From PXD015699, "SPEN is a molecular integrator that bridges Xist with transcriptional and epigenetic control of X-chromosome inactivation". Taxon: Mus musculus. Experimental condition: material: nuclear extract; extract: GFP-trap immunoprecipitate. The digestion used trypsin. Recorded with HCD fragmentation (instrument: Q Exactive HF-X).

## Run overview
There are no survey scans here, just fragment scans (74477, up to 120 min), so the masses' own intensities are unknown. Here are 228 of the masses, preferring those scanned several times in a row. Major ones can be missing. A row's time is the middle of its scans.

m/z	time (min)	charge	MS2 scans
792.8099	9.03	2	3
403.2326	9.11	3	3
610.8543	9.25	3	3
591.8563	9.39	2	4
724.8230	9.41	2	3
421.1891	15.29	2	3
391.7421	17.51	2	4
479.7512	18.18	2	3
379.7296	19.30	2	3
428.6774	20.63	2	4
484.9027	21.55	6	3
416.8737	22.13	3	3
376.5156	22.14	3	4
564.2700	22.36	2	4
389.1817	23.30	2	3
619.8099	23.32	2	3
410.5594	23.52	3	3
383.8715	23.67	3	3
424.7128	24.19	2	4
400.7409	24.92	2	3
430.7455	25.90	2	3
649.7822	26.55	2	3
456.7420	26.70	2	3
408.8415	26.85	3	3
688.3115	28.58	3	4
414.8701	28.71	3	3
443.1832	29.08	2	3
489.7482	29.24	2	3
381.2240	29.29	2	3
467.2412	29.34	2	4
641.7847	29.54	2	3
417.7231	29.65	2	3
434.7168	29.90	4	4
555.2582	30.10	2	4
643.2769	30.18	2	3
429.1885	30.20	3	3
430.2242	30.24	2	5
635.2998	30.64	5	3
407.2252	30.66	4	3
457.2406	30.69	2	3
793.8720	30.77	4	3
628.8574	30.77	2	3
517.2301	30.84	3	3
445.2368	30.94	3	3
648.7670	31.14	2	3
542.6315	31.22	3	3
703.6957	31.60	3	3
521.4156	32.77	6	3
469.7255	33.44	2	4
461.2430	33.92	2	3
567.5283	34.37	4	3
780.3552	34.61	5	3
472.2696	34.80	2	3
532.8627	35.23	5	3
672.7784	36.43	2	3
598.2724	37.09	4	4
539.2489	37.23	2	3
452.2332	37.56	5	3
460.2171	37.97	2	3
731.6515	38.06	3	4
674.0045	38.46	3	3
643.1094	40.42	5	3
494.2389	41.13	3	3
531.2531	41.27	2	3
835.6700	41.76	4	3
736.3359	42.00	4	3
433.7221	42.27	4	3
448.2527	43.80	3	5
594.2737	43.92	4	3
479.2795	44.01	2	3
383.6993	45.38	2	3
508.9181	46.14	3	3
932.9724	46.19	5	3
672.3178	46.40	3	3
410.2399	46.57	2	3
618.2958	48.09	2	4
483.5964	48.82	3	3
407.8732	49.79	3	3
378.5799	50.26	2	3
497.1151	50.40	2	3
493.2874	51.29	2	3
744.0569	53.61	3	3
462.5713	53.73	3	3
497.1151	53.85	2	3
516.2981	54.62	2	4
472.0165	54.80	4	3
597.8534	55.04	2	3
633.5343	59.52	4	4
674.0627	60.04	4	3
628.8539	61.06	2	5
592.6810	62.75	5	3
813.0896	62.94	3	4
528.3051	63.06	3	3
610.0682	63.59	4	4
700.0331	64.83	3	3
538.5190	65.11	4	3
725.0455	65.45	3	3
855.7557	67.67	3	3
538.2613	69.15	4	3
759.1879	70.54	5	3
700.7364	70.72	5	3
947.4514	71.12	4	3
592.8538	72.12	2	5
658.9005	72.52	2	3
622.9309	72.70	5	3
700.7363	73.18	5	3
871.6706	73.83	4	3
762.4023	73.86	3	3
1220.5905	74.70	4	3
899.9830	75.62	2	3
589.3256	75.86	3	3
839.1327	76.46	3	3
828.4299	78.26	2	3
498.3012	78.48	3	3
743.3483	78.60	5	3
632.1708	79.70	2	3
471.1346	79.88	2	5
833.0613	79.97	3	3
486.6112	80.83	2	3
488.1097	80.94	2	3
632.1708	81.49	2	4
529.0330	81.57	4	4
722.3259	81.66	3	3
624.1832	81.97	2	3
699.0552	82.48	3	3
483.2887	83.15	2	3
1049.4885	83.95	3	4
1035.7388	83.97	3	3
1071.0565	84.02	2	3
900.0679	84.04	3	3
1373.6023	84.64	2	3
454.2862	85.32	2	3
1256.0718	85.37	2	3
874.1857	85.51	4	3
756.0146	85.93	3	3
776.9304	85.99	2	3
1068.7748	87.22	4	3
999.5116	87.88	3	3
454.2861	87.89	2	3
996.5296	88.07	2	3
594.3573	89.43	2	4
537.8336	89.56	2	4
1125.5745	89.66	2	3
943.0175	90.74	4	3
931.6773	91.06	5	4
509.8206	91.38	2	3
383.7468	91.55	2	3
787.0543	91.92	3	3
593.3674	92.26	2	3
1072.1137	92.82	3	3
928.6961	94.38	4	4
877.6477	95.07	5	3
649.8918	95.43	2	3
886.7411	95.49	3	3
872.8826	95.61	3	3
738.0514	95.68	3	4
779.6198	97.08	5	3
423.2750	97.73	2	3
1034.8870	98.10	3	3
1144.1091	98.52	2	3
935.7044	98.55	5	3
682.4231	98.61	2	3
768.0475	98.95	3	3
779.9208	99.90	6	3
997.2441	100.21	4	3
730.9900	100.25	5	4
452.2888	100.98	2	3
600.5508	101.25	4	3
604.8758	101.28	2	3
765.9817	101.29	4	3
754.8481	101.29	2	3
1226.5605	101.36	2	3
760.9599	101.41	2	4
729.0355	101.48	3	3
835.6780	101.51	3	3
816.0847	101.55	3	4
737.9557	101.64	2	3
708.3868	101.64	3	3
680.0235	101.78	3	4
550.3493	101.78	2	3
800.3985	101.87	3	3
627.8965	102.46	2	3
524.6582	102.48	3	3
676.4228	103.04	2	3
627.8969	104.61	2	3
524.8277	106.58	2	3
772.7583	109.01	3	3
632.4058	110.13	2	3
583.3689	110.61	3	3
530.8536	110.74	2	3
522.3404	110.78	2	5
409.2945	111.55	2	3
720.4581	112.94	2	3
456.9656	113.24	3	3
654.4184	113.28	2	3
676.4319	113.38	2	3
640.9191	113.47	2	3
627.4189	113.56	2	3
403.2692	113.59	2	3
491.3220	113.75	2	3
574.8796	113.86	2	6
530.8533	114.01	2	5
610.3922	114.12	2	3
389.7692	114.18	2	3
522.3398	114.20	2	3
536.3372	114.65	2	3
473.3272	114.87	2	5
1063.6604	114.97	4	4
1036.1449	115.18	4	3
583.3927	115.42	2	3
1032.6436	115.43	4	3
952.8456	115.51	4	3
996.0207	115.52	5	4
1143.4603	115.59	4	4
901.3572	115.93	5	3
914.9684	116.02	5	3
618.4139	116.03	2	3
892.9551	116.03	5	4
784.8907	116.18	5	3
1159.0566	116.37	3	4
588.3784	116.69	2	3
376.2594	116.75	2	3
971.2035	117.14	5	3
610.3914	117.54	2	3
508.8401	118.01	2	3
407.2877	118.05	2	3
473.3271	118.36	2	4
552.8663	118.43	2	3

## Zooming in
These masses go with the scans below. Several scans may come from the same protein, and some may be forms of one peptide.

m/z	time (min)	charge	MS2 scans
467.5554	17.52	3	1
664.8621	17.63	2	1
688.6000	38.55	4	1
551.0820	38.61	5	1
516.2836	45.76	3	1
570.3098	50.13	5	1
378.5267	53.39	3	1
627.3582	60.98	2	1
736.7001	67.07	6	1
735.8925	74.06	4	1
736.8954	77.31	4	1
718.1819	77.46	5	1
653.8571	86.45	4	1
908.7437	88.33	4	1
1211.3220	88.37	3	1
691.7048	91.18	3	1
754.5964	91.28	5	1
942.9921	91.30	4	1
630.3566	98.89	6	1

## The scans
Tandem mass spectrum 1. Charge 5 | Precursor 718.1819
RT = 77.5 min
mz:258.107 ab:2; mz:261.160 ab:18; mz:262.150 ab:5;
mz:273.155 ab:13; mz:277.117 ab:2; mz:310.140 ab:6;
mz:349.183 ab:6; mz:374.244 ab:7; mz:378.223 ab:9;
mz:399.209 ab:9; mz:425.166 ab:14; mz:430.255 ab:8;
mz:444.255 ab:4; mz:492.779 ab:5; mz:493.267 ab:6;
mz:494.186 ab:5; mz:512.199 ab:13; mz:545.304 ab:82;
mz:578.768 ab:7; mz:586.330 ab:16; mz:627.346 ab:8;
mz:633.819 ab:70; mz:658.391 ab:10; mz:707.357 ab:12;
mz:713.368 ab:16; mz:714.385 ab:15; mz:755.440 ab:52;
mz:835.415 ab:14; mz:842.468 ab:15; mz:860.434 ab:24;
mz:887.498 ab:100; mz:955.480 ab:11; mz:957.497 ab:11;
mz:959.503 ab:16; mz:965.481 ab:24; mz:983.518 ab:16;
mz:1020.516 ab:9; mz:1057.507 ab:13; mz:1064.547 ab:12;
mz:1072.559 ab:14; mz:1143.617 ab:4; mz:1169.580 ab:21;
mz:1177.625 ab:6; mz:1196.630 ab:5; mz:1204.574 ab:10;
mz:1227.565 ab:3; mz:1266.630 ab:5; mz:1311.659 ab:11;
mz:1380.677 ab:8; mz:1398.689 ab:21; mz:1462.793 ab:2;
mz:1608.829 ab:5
Interpreted peaks:
mz,ion
262.150,y2 +SR
399.209,y3 +H
713.368,y6 +SNL
860.434,y7 +F
959.503,y8 +V
1143.617,y10 +AL
261.160,b2 +IF
627.346,y11-H2O++
Proposed peptides:
  IFEEKTQHLQELFSKVPFNQALVFSNLHSR: tentative, 60%
From: Probable ATP-dependent RNA helicase DDX20 (Ddx20, Q9JJY4), if the peptide is right
Probable second peptide in the scan: IDELRLFPPDDSPLPVSSR, charge 3, m/z 718.38; its peaks: y3 349.183, y5 545.304, y6 658.391, y7 755.440, y8 842.468, b7 887.498, y9 957.497, y11 1169.580, b10 1196.630, y12 1266.630, b11 1311.659, b12 1398.689, b14 1608.829

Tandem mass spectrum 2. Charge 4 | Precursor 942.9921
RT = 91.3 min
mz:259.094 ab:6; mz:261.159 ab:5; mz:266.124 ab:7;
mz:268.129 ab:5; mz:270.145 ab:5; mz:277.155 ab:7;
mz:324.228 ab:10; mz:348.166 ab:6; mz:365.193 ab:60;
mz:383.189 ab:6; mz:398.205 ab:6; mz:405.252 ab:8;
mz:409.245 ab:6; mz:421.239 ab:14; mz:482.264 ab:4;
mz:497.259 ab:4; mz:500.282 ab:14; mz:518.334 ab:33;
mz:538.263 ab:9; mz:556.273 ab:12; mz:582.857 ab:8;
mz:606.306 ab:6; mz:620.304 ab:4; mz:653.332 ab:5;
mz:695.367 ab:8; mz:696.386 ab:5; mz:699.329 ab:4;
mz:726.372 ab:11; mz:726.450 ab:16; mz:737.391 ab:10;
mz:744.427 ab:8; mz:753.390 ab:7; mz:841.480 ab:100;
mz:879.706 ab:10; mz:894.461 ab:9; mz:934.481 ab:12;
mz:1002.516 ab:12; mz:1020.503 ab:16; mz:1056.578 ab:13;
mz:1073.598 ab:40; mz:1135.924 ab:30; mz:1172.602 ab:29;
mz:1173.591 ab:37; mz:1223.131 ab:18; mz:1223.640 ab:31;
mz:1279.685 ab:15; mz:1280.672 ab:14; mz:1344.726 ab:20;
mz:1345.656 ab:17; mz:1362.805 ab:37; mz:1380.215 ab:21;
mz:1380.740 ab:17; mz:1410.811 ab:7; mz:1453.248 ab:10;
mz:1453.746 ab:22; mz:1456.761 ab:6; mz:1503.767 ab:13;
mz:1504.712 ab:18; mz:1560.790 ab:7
Interpreted peaks:
mz,ion
726.450,y6
1410.811,y12
1173.591,y19++
1223.131,y20++ +V
1279.685,y21++ +L
1453.248,y24++ +FAE
1503.767,y25++ +T
365.193,b3 +VHQ
606.306,b11++
348.166,b3-NH3
497.259,b9-H2O++
1223.640,y20++ 13C
1453.746,y24++ 13C
Proposed peptides:
  VHQPSTLTFAELVDDYEHYIKEGLEKPVEIIR: fairly confident, 90%
From: Probable ATP-dependent RNA helicase DDX20 (Ddx20, Q9JJY4)
Probable second peptide in the scan: ASPATQPPPLLPPSTPGPDATVVGSAPTPLLPPSATAAVK, charge 4, m/z 943.02; its peaks: b6 556.273, y8 744.427, y9 841.480, b11 1073.598

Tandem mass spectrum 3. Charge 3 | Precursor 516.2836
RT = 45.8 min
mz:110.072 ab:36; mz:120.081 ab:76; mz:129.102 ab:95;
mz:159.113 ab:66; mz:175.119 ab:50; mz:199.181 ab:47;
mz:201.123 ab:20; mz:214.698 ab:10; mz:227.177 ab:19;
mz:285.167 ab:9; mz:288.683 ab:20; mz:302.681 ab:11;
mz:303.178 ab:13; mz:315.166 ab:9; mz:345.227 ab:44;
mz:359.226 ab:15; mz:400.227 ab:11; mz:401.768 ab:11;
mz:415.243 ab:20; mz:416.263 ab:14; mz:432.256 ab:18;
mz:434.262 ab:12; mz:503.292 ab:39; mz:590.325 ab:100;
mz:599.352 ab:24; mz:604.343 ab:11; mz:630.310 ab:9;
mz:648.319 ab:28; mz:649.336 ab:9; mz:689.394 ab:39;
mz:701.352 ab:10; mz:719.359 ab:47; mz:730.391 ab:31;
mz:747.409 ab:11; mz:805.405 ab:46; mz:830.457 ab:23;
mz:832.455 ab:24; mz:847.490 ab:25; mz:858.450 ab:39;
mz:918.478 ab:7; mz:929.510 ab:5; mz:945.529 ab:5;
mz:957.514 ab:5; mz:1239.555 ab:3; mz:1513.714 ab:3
Interpreted peaks:
mz,ion
175.119,y1 +R
303.178,y2 +Q
416.263,y3 +L
503.292,y4 +S
590.325,y5 +S
689.394,y6 +V
599.352,b5
730.391,b6 +M
858.450,b7 +Q
957.514,b8 +V
285.167,y2-H2O
400.227,y7-H2O++
201.123,a2
830.457,a7
315.166,int(QVS)
Proposed peptides:
  VERLTMQVSSLQR: confident, 99%
From: Protein DEK (Dek, Q7TNV0)

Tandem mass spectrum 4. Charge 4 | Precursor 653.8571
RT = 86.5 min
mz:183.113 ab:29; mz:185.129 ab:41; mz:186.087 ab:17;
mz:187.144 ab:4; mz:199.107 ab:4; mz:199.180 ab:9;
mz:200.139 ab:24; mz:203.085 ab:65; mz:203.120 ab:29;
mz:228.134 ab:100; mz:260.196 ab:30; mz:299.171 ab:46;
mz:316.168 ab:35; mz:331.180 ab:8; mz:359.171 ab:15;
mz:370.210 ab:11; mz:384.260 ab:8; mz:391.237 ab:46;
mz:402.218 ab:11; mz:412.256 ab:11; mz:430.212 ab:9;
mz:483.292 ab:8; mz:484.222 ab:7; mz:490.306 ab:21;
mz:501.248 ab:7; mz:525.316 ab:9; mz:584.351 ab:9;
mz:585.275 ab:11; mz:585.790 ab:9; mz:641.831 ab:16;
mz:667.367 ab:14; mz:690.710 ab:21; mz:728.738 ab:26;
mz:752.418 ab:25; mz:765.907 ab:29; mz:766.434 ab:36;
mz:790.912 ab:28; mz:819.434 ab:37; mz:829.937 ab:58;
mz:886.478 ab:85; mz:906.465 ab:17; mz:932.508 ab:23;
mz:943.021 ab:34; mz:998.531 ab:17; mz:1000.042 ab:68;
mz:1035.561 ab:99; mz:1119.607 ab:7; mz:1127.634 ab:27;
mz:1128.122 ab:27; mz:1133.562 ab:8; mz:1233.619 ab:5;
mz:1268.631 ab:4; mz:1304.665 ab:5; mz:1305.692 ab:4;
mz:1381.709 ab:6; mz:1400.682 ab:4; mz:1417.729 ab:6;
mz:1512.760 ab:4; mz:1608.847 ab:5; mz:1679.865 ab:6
Interpreted peaks:
mz,ion
260.196,y2 +LK
391.237,y3 +M
490.306,y4 +V
1133.562,y9
1417.729,y11 +QR
765.907,y12++ +I
829.937,y13++ +Q
886.478,y14++ +L
943.021,y15++ +L
1000.042,y16++ +N
1035.561,y17++ +A
690.710,y17+++
228.134,b3 +AGV
359.171,b4 +M
430.212,b5 +A
200.139,a3
331.180,a4
402.218,a5
185.129,int(AL)
186.087,int(AN)
203.085,int(MA)
299.171,int(LAN)
316.168,int(MAL)
370.210,int(QIQ)
412.256,int(LANL)
483.292,int(LQIQ)
Proposed peptides:
  AGVMALANLLQIQRHDDYLVMLK: confident, 99%
From: RNA transcription, translation and transport factor protein (RTRAF, Q9CQE8)

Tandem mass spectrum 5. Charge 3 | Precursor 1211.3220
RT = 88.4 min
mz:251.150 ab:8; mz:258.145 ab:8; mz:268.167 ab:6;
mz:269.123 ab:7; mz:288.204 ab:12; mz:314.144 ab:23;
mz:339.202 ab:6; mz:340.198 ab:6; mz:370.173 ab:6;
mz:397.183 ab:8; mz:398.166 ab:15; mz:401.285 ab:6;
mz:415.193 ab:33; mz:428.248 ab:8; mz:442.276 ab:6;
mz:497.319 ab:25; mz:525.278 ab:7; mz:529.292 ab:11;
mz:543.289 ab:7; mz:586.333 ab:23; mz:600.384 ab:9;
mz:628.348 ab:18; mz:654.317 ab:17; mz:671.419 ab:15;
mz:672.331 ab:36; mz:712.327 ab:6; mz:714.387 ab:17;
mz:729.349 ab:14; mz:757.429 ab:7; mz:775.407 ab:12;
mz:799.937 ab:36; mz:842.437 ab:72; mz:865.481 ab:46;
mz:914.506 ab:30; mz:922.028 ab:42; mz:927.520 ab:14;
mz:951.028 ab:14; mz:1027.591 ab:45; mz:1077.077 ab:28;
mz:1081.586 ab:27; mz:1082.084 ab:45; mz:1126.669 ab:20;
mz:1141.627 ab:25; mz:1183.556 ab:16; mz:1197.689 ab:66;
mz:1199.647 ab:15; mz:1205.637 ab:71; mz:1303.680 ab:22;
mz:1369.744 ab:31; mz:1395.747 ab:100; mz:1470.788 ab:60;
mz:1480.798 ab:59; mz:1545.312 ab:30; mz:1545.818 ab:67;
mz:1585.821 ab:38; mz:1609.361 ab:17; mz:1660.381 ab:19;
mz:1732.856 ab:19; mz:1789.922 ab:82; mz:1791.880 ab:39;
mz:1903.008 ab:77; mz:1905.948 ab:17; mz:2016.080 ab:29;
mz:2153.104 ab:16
Interpreted peaks:
mz,ion
288.204,y2 +LR
401.285,y3 +I
600.384,y5 +AQ
671.419,y6 +A
914.506,y8 +NE
1027.591,y9 +L
1126.669,y10 +V
1197.689,y11 +A
1369.744,y13 +GD
1470.788,y14 +T
1585.821,y15 +D
1732.856,y16 +F
1789.922,y17 +G
1903.008,y18 +L
2016.080,y19 +I
2153.104,y20 +H
1077.077,y20++
1205.637,y22++ +EK
1395.747,y26++
1480.798,y28++ +GL
1545.312,y29++ +E
1609.361,y30++ +K
314.144,b3 +ANQ
415.193,b4 +T
543.289,b5 +K
672.331,b6 +E
729.349,b7 +G
842.437,b8 +L
865.481,b16++
922.028,b17++ +L
1081.586,b20++ +GFD
397.183,b4-H2O
398.166,b4-NH3
525.278,b5-H2O
654.317,b6-H2O
712.327,b7-NH3
799.937,b15-H2O++
251.150,int(HI)
258.145,int(KE)
268.167,int(GLP)
428.248,int(KEGL)
1082.084,b20++ 13C
1545.818,y29++ 13C
Proposed peptides:
  ANQTKEGLPVALEKHILGFDTGDAVLNEAAQILR: confident, 99%
From: RNA transcription, translation and transport factor protein (RTRAF, Q9CQE8)

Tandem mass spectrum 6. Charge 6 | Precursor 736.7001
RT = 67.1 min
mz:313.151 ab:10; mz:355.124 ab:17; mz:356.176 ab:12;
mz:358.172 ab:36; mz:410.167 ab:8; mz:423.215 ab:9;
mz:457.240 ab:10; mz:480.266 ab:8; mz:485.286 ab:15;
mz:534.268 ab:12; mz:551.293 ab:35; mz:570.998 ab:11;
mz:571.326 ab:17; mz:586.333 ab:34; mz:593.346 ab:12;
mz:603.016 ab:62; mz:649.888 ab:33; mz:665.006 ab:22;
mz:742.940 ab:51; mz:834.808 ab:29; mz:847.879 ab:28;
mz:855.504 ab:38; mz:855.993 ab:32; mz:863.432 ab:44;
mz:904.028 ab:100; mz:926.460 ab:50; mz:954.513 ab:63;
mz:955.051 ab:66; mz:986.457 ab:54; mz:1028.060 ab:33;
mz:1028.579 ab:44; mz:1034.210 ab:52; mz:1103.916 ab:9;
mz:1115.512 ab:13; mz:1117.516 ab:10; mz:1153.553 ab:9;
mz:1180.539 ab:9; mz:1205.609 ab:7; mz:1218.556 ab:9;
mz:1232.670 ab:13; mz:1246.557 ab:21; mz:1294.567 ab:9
Interpreted peaks:
mz,ion
593.346,y9++
649.888,y10++ +L
742.940,y12++ +SV
855.504,y14++ +PQ
904.028,y15++ +P
603.016,y15+++
1034.210,y25+++
358.172,b3 +TQQ
457.240,b4 +V
313.151,int(PQS)
Proposed peptides:
  TQQVEQDMFAHPYQYELDHFTPPQSVLQRPKPQLYR: fairly confident, 90%
From: Exosome complex component 10 (Exosc10, P56960)

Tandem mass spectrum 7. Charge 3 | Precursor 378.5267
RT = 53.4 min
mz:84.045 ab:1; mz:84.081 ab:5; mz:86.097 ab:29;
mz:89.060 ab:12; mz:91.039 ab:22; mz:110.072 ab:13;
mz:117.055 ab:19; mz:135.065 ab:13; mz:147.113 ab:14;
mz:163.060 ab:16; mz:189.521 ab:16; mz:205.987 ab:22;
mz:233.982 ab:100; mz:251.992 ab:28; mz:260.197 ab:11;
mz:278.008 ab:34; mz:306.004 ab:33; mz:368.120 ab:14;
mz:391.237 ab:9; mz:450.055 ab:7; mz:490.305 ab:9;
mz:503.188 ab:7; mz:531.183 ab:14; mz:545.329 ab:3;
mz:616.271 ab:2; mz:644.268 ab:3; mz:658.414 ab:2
Compared with scan 4, this peptide measures about 1478.84 Da lighter. Recurring here: that scan's y2, y3 and y4.
Interpreted peaks:
mz,ion
147.113,y1 +K
260.197,y2 +L
391.237,y3 +M
490.305,y4 +V
368.120,b3 +HDD
531.183,b4 +Y
644.268,b5 +L
503.188,a4
616.271,a5
84.081,imm(K-NH3)
86.097,imm(L/I)
110.072,imm(H)
Proposed peptides:
  HDDYLVMLK: confident, 99%
From: RNA transcription, translation and transport factor protein (RTRAF, Q9CQE8)

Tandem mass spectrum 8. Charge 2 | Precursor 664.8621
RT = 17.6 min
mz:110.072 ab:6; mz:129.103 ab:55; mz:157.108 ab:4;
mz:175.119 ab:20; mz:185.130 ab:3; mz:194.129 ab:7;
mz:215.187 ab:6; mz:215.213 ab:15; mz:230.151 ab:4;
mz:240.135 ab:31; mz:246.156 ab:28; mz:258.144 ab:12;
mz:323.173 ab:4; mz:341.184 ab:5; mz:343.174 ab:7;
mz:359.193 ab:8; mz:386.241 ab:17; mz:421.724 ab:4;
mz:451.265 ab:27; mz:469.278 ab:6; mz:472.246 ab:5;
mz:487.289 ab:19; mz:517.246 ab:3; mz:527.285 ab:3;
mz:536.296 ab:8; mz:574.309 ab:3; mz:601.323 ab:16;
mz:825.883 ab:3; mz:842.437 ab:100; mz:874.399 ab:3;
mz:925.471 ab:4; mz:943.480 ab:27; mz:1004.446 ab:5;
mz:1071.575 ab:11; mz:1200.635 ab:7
Interpreted peaks:
mz,ion
175.119,y1 +R
246.156,y2 +A
472.246,y4 +PE
842.437,y8
421.724,y8++
943.480,y9 +T
1071.575,y10 +K
536.296,y10++
1200.635,y11 +E
258.144,b2 +KE
386.241,b3 +K
487.289,b4 +T
157.108,y1-H2O
925.471,y9-H2O
527.285,y10-H2O++
240.135,b2-H2O
469.278,b4-H2O
230.151,a2
341.184,int(EKT-H2O)
359.193,int(EKT)
Proposed peptides:
  KEKTPATTPEAR: confident, 99%
From: THO complex subunit 2 (Thoc2, B1AZI6)

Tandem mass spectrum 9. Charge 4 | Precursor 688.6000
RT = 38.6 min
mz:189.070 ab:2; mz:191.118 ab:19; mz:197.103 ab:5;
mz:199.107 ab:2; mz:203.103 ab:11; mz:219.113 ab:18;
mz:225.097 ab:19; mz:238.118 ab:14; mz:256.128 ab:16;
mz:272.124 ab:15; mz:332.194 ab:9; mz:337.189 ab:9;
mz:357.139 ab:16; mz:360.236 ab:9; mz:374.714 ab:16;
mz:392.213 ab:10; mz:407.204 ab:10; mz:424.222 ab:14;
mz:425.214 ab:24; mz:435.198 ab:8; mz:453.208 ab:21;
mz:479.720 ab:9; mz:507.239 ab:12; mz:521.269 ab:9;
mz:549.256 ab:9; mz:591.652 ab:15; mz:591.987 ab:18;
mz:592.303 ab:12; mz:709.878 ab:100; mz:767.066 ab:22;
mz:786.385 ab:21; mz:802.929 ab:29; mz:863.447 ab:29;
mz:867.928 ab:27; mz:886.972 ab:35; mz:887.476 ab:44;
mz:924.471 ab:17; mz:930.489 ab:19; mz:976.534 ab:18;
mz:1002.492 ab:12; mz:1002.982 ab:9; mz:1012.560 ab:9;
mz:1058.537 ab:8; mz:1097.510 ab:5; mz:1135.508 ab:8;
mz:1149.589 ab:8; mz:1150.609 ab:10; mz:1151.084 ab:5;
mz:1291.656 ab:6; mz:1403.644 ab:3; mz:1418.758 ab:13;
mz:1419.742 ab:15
Interpreted peaks:
mz,ion
392.213,y4
507.239,y5 +D
374.714,y7++ +LK
863.447,y8 +D
976.534,y9 +I
1291.656,y12 +DSL
1419.742,y13 +K
767.066,y22+++
453.208,b4
479.720,b9++
1002.492,b19++
435.198,b4-H2O
425.214,a4
272.124,int(SPS)
Proposed peptides:
  IDSHPSPSHSSTVKDSLIDLKDSSAK: fairly confident, 90%
From: THO complex subunit 2 (Thoc2, B1AZI6)

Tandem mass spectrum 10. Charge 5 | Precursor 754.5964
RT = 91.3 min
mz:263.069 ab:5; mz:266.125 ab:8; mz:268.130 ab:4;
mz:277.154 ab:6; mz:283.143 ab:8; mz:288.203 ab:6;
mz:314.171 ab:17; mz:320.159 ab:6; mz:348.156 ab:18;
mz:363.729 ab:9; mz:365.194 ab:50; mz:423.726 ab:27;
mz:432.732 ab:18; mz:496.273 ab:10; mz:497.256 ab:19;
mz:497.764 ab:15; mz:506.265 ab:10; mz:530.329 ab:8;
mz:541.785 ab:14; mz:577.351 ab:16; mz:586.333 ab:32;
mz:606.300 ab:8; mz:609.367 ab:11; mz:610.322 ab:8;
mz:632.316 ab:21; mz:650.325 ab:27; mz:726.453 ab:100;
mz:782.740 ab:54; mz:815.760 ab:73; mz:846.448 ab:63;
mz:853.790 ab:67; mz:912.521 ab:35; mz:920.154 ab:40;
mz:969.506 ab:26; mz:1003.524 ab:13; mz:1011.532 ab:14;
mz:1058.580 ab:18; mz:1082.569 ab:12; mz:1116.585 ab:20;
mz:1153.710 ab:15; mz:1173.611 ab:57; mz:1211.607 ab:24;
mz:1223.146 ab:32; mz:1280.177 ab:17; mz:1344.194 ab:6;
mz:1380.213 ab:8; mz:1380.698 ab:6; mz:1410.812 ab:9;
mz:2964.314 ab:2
Same neutral mass as scan 2, in a different charge state and at about the same time. Shared peaks include scan 2's b3, b11++, y6, y12, y19++ and y20++.
Interpreted peaks:
mz,ion
288.203,y2 +IR
530.329,y4 +EI
726.453,y6 +PV
363.729,y6++
1153.710,y10
577.351,y10++
1410.812,y12 +KE
912.521,y15++ +HYI
1058.580,y17++ +YE
1173.611,y19++ +DD
782.740,y19+++
1223.146,y20++ +V
815.760,y20+++
1344.194,y22++ +EL
920.154,y23+++ +A
365.194,b3 +VHQ
650.325,b6 +PST
432.732,b8++ +LT
1011.532,b9 +F
506.265,b9++
1082.569,b10 +A
541.785,b10++
1211.607,b11 +E
606.300,b11++
632.316,b6-H2O
846.448,b8-H2O
423.726,b8-H2O++
497.256,b9-H2O++
266.125,int(HQ)
277.154,int(YI)
314.171,int(AEL)
320.159,int(TFA)
348.156,int(FAE)
Proposed peptides:
  VHQPSTLTFAELVDDYEHYIKEGLEKPVEIIR: fairly confident, 90%
From: Probable ATP-dependent RNA helicase DDX20 (Ddx20, Q9JJY4)

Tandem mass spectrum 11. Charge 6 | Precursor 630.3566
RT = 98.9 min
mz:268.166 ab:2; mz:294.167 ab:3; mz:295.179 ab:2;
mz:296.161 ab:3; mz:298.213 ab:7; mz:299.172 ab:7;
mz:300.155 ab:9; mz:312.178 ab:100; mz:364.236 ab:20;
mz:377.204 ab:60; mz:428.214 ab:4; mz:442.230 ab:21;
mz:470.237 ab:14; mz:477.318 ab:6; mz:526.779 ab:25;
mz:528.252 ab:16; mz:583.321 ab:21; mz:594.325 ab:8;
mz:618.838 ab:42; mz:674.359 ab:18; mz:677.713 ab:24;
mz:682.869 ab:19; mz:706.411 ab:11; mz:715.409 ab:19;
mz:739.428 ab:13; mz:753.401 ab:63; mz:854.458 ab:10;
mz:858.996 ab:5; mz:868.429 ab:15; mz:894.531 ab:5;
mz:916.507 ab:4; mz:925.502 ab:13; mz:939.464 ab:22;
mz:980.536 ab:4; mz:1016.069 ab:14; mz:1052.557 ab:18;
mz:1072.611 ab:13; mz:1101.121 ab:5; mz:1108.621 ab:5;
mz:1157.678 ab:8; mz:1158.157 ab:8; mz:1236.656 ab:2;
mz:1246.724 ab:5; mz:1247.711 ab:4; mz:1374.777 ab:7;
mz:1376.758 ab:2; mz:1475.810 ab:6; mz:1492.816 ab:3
Interpreted peaks:
mz,ion
312.178,y2 +HR
528.252,y4 +TD
753.401,y6 +PK
377.204,y6++
868.429,y7 +D
939.464,y8 +A
470.237,y8++
1052.557,y9 +I
526.779,y9++
583.321,y10++ +I
618.838,y11++ +A
682.869,y12++ +Q
364.236,b3 +LLH
477.318,b4 +I
1246.724,b10
1374.777,b11 +Q
1475.810,b12 +T
858.996,b14++ +KI
1016.069,b17++ +NEA
677.713,b17+++
1072.611,b18++ +I
715.409,b18+++
294.167,y2-H2O
674.359,y12-NH3++
298.213,int(AII)
299.172,int(AVQ)
300.155,int(IAD)
428.214,int(INEA)
442.230,int(DPKT)
Proposed peptides:
  LLHIEELRELQTKINEAIVAVQAIIADPKTDHR: confident, 99%
From: RNA transcription, translation and transport factor protein (RTRAF, Q9CQE8)

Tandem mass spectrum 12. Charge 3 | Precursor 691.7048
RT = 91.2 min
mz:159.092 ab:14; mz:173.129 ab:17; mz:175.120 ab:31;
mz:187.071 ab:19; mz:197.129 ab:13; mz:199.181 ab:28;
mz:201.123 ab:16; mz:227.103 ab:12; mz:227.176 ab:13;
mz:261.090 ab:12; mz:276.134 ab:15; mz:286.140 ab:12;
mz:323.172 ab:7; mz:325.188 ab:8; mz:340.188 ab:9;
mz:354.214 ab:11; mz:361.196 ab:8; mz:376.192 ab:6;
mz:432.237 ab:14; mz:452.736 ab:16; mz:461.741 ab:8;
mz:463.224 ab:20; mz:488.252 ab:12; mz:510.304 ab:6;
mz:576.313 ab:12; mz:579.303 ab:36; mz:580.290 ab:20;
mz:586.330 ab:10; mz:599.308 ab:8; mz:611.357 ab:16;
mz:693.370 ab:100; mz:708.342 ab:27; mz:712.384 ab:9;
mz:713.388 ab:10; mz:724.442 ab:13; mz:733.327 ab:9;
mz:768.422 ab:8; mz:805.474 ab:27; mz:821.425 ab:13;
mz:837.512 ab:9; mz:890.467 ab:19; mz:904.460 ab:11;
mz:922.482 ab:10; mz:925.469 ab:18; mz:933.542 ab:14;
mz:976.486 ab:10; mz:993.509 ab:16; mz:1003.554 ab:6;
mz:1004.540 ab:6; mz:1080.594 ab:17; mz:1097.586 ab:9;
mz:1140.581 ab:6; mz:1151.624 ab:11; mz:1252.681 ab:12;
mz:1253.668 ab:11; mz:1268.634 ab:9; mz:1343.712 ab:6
Interpreted peaks:
mz,ion
175.120,y1 +R
361.196,y2 +W
432.237,y3 +A
579.303,y4 +F
805.474,y6 +LL
933.542,y7 +Q
1080.594,y8 +F
1151.624,y9 +A
576.313,y9++
1252.681,y10 +T
580.290,b5
708.342,b6 +Q
821.425,b7 +L
922.482,b8 +T
461.741,b8++
993.509,b9 +A
1140.581,b10 +F
1268.634,b11 +Q
904.460,b8-H2O
452.736,b8-H2O++
976.486,b9-NH3
488.252,b9-H2O++
199.181,int(LL-CO)
227.176,int(LL)
276.134,int(FQ)
159.092,imm(W)
Proposed peptides:
  HLNSQQLTAFQLLFAWR: confident, 99%
From: Exosome complex component 10 (Exosc10, P56960)

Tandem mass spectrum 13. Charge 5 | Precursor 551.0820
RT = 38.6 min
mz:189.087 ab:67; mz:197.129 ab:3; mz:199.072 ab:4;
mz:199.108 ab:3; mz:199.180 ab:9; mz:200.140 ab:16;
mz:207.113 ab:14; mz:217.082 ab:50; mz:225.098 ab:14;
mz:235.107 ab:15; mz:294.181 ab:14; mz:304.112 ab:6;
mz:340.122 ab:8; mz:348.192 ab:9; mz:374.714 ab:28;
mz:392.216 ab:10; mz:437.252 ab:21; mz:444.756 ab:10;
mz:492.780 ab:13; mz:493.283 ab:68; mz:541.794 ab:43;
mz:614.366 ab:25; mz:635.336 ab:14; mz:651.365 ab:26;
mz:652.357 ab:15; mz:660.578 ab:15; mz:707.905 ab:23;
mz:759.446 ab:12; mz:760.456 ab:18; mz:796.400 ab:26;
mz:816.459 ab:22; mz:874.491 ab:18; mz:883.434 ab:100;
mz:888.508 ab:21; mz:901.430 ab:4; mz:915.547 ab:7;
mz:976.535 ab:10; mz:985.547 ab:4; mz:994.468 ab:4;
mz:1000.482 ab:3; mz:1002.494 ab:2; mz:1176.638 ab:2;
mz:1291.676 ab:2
Same neutral mass as scan 9, at another charge and at about the same time. Shared peaks include scan 9's b19++, y4, y7++, y9 and y12.
Interpreted peaks:
mz,ion
392.216,y4
635.336,y6 +KD
374.714,y7++ +L
976.535,y9 +ID
1176.638,y11 +SL
1291.676,y12 +D
1002.494,b19++
200.140,y2-H2O
Proposed peptides:
  IDSHPSPSHSSTVKDSLIDLKDSSAK: tentative, 60%
From: THO complex subunit 2 (Thoc2, B1AZI6), if the peptide is right

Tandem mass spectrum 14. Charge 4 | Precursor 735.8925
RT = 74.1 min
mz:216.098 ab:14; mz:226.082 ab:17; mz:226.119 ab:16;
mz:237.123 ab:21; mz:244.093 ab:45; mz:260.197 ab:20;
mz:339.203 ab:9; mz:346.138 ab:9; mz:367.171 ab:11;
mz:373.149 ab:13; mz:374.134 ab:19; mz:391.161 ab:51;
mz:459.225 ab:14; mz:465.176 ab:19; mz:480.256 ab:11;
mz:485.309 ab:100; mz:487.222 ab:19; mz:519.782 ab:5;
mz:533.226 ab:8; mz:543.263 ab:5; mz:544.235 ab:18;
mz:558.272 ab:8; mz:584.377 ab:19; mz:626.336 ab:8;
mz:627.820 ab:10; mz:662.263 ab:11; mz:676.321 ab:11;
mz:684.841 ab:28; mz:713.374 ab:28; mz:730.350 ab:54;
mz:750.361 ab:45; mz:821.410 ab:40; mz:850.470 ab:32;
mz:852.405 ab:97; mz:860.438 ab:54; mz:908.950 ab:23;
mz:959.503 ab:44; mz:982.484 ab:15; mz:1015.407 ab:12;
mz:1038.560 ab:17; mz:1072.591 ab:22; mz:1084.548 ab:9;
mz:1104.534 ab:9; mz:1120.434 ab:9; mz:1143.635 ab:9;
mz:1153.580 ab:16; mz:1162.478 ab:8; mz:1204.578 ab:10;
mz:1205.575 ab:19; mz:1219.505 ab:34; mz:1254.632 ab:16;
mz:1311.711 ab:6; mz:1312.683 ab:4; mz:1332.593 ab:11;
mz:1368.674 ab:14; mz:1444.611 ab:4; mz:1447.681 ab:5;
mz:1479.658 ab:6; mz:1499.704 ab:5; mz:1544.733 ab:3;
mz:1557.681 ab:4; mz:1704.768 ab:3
Interpreted peaks:
mz,ion
626.336,y5
713.374,y6 +S
860.438,y7 +F
959.503,y8 +V
1072.591,y9 +L
1143.635,y10 +A
367.171,b3 +TQH
480.256,b4 +L
1084.548,b9
1311.711,b11 +KV
Proposed peptides:
  TQHLQELFSKVPFNQALVFSNLHSR: fairly confident, 90%
From: Probable ATP-dependent RNA helicase DDX20 (Ddx20, Q9JJY4)
Probable second peptide in the scan: QDFLGFMNTDSTHEVPQLK, charge 3, m/z 736.35; its peaks: b2 244.093, y2 260.197, b3 391.161, y4 485.309, y5 584.377, y9 1038.560, y10 1153.580, y11 1254.632, y12 1368.674

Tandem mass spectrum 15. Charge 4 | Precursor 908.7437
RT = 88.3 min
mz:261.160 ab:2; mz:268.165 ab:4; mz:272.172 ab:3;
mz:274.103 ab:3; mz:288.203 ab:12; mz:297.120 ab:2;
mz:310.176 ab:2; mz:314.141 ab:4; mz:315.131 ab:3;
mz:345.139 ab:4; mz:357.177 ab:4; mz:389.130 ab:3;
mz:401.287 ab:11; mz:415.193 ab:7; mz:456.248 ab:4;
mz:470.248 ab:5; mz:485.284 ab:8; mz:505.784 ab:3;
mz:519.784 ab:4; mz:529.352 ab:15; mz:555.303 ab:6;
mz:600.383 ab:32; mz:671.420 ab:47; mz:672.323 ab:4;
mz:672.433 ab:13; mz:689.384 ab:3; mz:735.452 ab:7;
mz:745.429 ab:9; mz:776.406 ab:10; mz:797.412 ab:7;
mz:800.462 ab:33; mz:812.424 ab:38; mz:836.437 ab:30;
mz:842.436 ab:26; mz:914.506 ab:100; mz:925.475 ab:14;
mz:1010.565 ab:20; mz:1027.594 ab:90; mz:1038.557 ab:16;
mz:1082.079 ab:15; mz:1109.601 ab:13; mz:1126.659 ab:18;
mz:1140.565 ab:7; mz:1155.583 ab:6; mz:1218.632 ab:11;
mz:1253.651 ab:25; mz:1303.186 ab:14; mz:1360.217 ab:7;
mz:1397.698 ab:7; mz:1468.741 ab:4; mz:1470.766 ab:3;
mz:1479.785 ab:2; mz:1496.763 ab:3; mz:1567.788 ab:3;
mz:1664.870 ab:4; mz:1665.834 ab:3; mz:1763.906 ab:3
The same neutral mass as scan 5, in a different charge state and at about the same time. The peaks in common include scan 5's b8, y2, y3, y5, y6, y8, y9 and y10.
Interpreted peaks:
mz,ion
288.203,y2 +LR
401.287,y3 +I
600.383,y5 +AQ
671.420,y6 +A
800.462,y7 +E
914.506,y8 +N
1027.594,y9 +L
1126.659,y10 +V
415.193,b4
842.436,b8
470.248,b9++ +P
1038.557,b10 +V
519.784,b10++
1109.601,b11 +A
555.303,b11++
812.424,b23+++
1253.651,b24++ +A
1303.186,b25++ +V
1010.565,y9-NH3
505.784,y9-NH3++
297.120,b3-NH3
268.165,int(GLP)
274.103,int(DTG)
315.131,int(NEA)
345.139,int(TGDA)
357.177,int(LNE)
389.130,int(DTGD)
456.248,int(VLNE)
Proposed peptides:
  ANQTKEGLPVALEKHILGFDTGDAVLNEAAQILR: confident, 99%
From: RNA transcription, translation and transport factor protein (RTRAF, Q9CQE8)

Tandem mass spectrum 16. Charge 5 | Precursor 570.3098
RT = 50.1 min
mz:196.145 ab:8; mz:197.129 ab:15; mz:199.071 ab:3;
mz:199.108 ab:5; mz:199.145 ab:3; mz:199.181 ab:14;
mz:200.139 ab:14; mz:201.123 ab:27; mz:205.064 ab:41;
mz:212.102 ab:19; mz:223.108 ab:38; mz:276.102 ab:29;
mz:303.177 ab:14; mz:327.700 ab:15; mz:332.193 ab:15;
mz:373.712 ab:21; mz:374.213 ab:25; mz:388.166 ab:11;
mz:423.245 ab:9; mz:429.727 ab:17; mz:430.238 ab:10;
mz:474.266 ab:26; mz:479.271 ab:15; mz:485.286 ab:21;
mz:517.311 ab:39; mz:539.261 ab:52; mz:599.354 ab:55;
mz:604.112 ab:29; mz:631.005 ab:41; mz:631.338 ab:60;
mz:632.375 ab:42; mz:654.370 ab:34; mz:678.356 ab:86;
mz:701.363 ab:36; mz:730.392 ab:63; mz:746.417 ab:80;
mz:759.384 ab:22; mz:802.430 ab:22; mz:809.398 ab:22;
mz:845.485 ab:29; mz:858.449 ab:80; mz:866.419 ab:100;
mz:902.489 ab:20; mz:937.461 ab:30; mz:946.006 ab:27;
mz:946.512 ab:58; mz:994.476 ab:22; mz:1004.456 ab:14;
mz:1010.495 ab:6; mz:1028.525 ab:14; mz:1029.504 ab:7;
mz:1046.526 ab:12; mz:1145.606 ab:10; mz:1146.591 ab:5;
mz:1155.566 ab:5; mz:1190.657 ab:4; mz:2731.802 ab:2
Relative to scan 3, the neutral mass is about 1300.68 Da heavier. Recurring here: scan 3's b5, b6 and b7.
Interpreted peaks:
mz,ion
332.193,y3 +GQK
517.311,y5 +GK
746.417,y7 +TQ
373.712,y7++
845.485,y8 +V
423.245,y8++
1190.657,y11 +PFT
802.430,y14++ +QRE
902.489,y16++ +SL
946.006,y17++ +S
631.005,y17+++
599.354,b5
730.392,b6 +M
858.449,b7 +Q
429.727,b7++
678.356,b12-NH3++
201.123,a2
485.286,int(SLQR)
631.338,y17+++ 13C
946.512,y17++ 13C
Proposed peptides:
  VERLTMQVSSLQREPFTVTQGKGQK: fairly confident, 90%
From: Protein DEK (Dek, Q7TNV0)
Probable second peptide in the scan: M(+15.99)GAGMGFGLER, charge 2, m/z 571.26; its peaks: b2 205.064, b3 276.102, y4 474.266, y7 809.398, y8 866.419, y9 937.461, y10 994.476

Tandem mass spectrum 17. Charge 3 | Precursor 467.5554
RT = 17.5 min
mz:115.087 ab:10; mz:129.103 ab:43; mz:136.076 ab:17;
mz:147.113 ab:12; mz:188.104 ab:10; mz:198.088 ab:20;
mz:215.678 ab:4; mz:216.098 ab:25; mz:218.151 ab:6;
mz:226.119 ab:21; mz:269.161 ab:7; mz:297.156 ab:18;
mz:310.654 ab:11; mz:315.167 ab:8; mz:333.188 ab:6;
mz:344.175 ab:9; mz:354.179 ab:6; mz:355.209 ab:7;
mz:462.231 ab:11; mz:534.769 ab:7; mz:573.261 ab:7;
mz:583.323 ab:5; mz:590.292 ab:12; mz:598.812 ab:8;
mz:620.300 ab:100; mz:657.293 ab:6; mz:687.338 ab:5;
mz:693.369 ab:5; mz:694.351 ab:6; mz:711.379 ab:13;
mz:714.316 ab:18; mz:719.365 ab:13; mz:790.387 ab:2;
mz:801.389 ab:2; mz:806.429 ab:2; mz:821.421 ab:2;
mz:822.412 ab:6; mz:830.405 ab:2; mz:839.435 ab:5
Interpreted peaks:
mz,ion
333.188,y3 +ASR
462.231,y4 +E
590.292,y5 +Q
687.338,y6 +P
344.175,y6++
801.389,y8 +GG
657.293,b7
714.316,b8 +G
573.261,y5-NH3
Proposed peptides:
  SSRDGPGGPQEASR: fairly confident, 90%
From: Serine/threonine-protein kinase PAK 4 (Pak4, Q8BTW9)

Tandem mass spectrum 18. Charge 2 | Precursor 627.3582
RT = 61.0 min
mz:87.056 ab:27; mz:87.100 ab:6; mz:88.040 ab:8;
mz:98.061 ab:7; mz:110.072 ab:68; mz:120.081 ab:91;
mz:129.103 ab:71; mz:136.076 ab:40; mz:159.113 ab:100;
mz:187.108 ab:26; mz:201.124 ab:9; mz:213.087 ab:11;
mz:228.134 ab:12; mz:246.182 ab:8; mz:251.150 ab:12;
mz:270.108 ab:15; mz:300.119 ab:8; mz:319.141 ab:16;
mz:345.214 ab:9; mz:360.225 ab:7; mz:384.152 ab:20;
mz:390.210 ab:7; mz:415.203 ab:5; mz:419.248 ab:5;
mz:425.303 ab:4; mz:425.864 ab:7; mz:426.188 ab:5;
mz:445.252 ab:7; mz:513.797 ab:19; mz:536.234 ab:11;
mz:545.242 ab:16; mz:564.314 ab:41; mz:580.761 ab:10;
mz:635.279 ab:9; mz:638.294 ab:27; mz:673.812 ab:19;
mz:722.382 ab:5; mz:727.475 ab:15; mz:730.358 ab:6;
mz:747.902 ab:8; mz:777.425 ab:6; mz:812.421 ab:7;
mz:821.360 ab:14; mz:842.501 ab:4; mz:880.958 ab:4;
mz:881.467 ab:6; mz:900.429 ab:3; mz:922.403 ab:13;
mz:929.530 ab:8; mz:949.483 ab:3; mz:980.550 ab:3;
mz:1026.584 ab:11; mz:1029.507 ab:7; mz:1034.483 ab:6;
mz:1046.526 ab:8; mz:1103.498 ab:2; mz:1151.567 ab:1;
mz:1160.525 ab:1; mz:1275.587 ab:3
Interpreted peaks:
mz,ion
727.475,y7
842.501,y8 +D
929.530,y9 +S
1026.584,y10 +P
513.797,y10++
228.134,b2 +LN
129.103,y1-H2O
87.056,imm(N)
88.040,imm(D)
Proposed peptides:
  LNPSDPSLIGLK: fairly confident, 90%
From: Probable ATP-dependent RNA helicase DDX20 (Ddx20, Q9JJY4)

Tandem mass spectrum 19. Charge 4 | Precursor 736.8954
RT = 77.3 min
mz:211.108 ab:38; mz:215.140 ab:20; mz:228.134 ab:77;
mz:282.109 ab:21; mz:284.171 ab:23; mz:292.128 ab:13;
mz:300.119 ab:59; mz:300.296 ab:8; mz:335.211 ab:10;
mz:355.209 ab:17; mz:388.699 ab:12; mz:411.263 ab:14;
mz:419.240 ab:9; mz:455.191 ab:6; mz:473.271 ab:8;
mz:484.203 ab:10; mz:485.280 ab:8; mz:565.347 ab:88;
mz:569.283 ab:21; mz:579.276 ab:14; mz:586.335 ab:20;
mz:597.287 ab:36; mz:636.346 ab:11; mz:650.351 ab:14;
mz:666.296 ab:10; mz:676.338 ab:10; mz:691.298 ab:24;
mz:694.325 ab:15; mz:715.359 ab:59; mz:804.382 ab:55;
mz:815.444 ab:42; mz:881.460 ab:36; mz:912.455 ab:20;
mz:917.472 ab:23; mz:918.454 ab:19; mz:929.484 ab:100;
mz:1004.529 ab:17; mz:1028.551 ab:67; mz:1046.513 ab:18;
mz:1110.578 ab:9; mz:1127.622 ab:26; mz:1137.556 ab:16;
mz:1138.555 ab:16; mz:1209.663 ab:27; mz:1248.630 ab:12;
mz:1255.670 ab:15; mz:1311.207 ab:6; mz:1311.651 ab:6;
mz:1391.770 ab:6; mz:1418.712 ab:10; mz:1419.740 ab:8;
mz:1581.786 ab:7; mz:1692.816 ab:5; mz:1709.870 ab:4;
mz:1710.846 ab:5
Interpreted peaks:
mz,ion
284.171,y2 +HK
355.209,y3 +A
565.347,y5 +PL
815.444,y7 +SY
929.484,y8 +N
1028.551,y9 +V
1127.622,y10 +V
1255.670,y11 +Q
1709.870,y14 +QYY
1004.529,y17++ +GLK
1209.663,y21++
228.134,b2 +LN
912.455,y8-NH3
211.108,b2-NH3
282.109,int(PSD-H2O)
292.128,int(QY)
300.119,int(PSD)
411.263,int(PSLI)
419.240,int(PLAH)
455.191,int(QYY)
484.203,int(PSDPS)
597.287,int(PSDPSL)
Proposed peptides:
  LNPSDPSLIGLKQYYQVVNSYPLAHK: confident, 99%
From: Probable ATP-dependent RNA helicase DDX20 (Ddx20, Q9JJY4)

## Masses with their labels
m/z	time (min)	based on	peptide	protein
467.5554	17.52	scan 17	SSRDGPGGPQEASR	Pak4
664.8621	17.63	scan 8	KEKTPATTPEAR	Thoc2
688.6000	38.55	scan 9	IDSHPSPSHSSTVKDSLIDLKDSSAK	Thoc2
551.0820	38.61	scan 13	IDSHPSPSHSSTVKDSLIDLKDSSAK (uncertain)	Thoc2, if the peptide is right
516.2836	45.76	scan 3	VERLTMQVSSLQR	Dek
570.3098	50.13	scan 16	VERLTMQVSSLQREPFTVTQGKGQK	Dek
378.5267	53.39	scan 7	HDDYLVMLK	RTRAF
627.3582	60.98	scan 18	LNPSDPSLIGLK	Ddx20
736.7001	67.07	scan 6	TQQVEQDMFAHPYQYELDHFTPPQSVLQRPKPQLYR	Exosc10
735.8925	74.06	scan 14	TQHLQELFSKVPFNQALVFSNLHSR	Ddx20
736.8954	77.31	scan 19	LNPSDPSLIGLKQYYQVVNSYPLAHK	Ddx20
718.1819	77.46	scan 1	IFEEKTQHLQELFSKVPFNQALVFSNLHSR (uncertain)	Ddx20, if the peptide is right
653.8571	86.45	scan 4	AGVMALANLLQIQRHDDYLVMLK	RTRAF
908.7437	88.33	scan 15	ANQTKEGLPVALEKHILGFDTGDAVLNEAAQILR	RTRAF
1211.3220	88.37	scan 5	ANQTKEGLPVALEKHILGFDTGDAVLNEAAQILR	RTRAF
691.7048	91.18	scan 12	HLNSQQLTAFQLLFAWR	Exosc10
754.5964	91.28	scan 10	VHQPSTLTFAELVDDYEHYIKEGLEKPVEIIR	Ddx20
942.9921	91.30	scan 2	VHQPSTLTFAELVDDYEHYIKEGLEKPVEIIR	Ddx20
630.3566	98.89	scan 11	LLHIEELRELQTKINEAIVAVQAIIADPKTDHR	RTRAF

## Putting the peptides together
- Scans 2, 10, 14, 18 and 19: 4 peptides of Probable ATP-dependent RNA helicase DDX20 (Ddx20, Q9JJY4). These scans cover residues 267-292, 298-322 and 584-615 of its 825 residues. Scan 1 may belong here too.
- Scans 3 and 16: 2 peptides of Protein DEK (Dek, Q7TNV0). These scans cover residues 67-91 of its 380 residues.
- Scans 4, 5, 7, 11 and 15: 4 peptides of RNA transcription, translation and transport factor protein (RTRAF, Q9CQE8). These scans cover residues 132-154 and 172-238 of its 244 residues.
- Scans 6 and 12: 2 peptides of Exosome complex component 10 (Exosc10, P56960). These scans cover residues 246-281 and 501-517 of its 887 residues.
- Scans 8 and 9: 2 peptides of THO complex subunit 2 (Thoc2, B1AZI6). These scans cover residues 1282-1293 and 1412-1437 of its 1594 residues. Scan 13 may belong here too.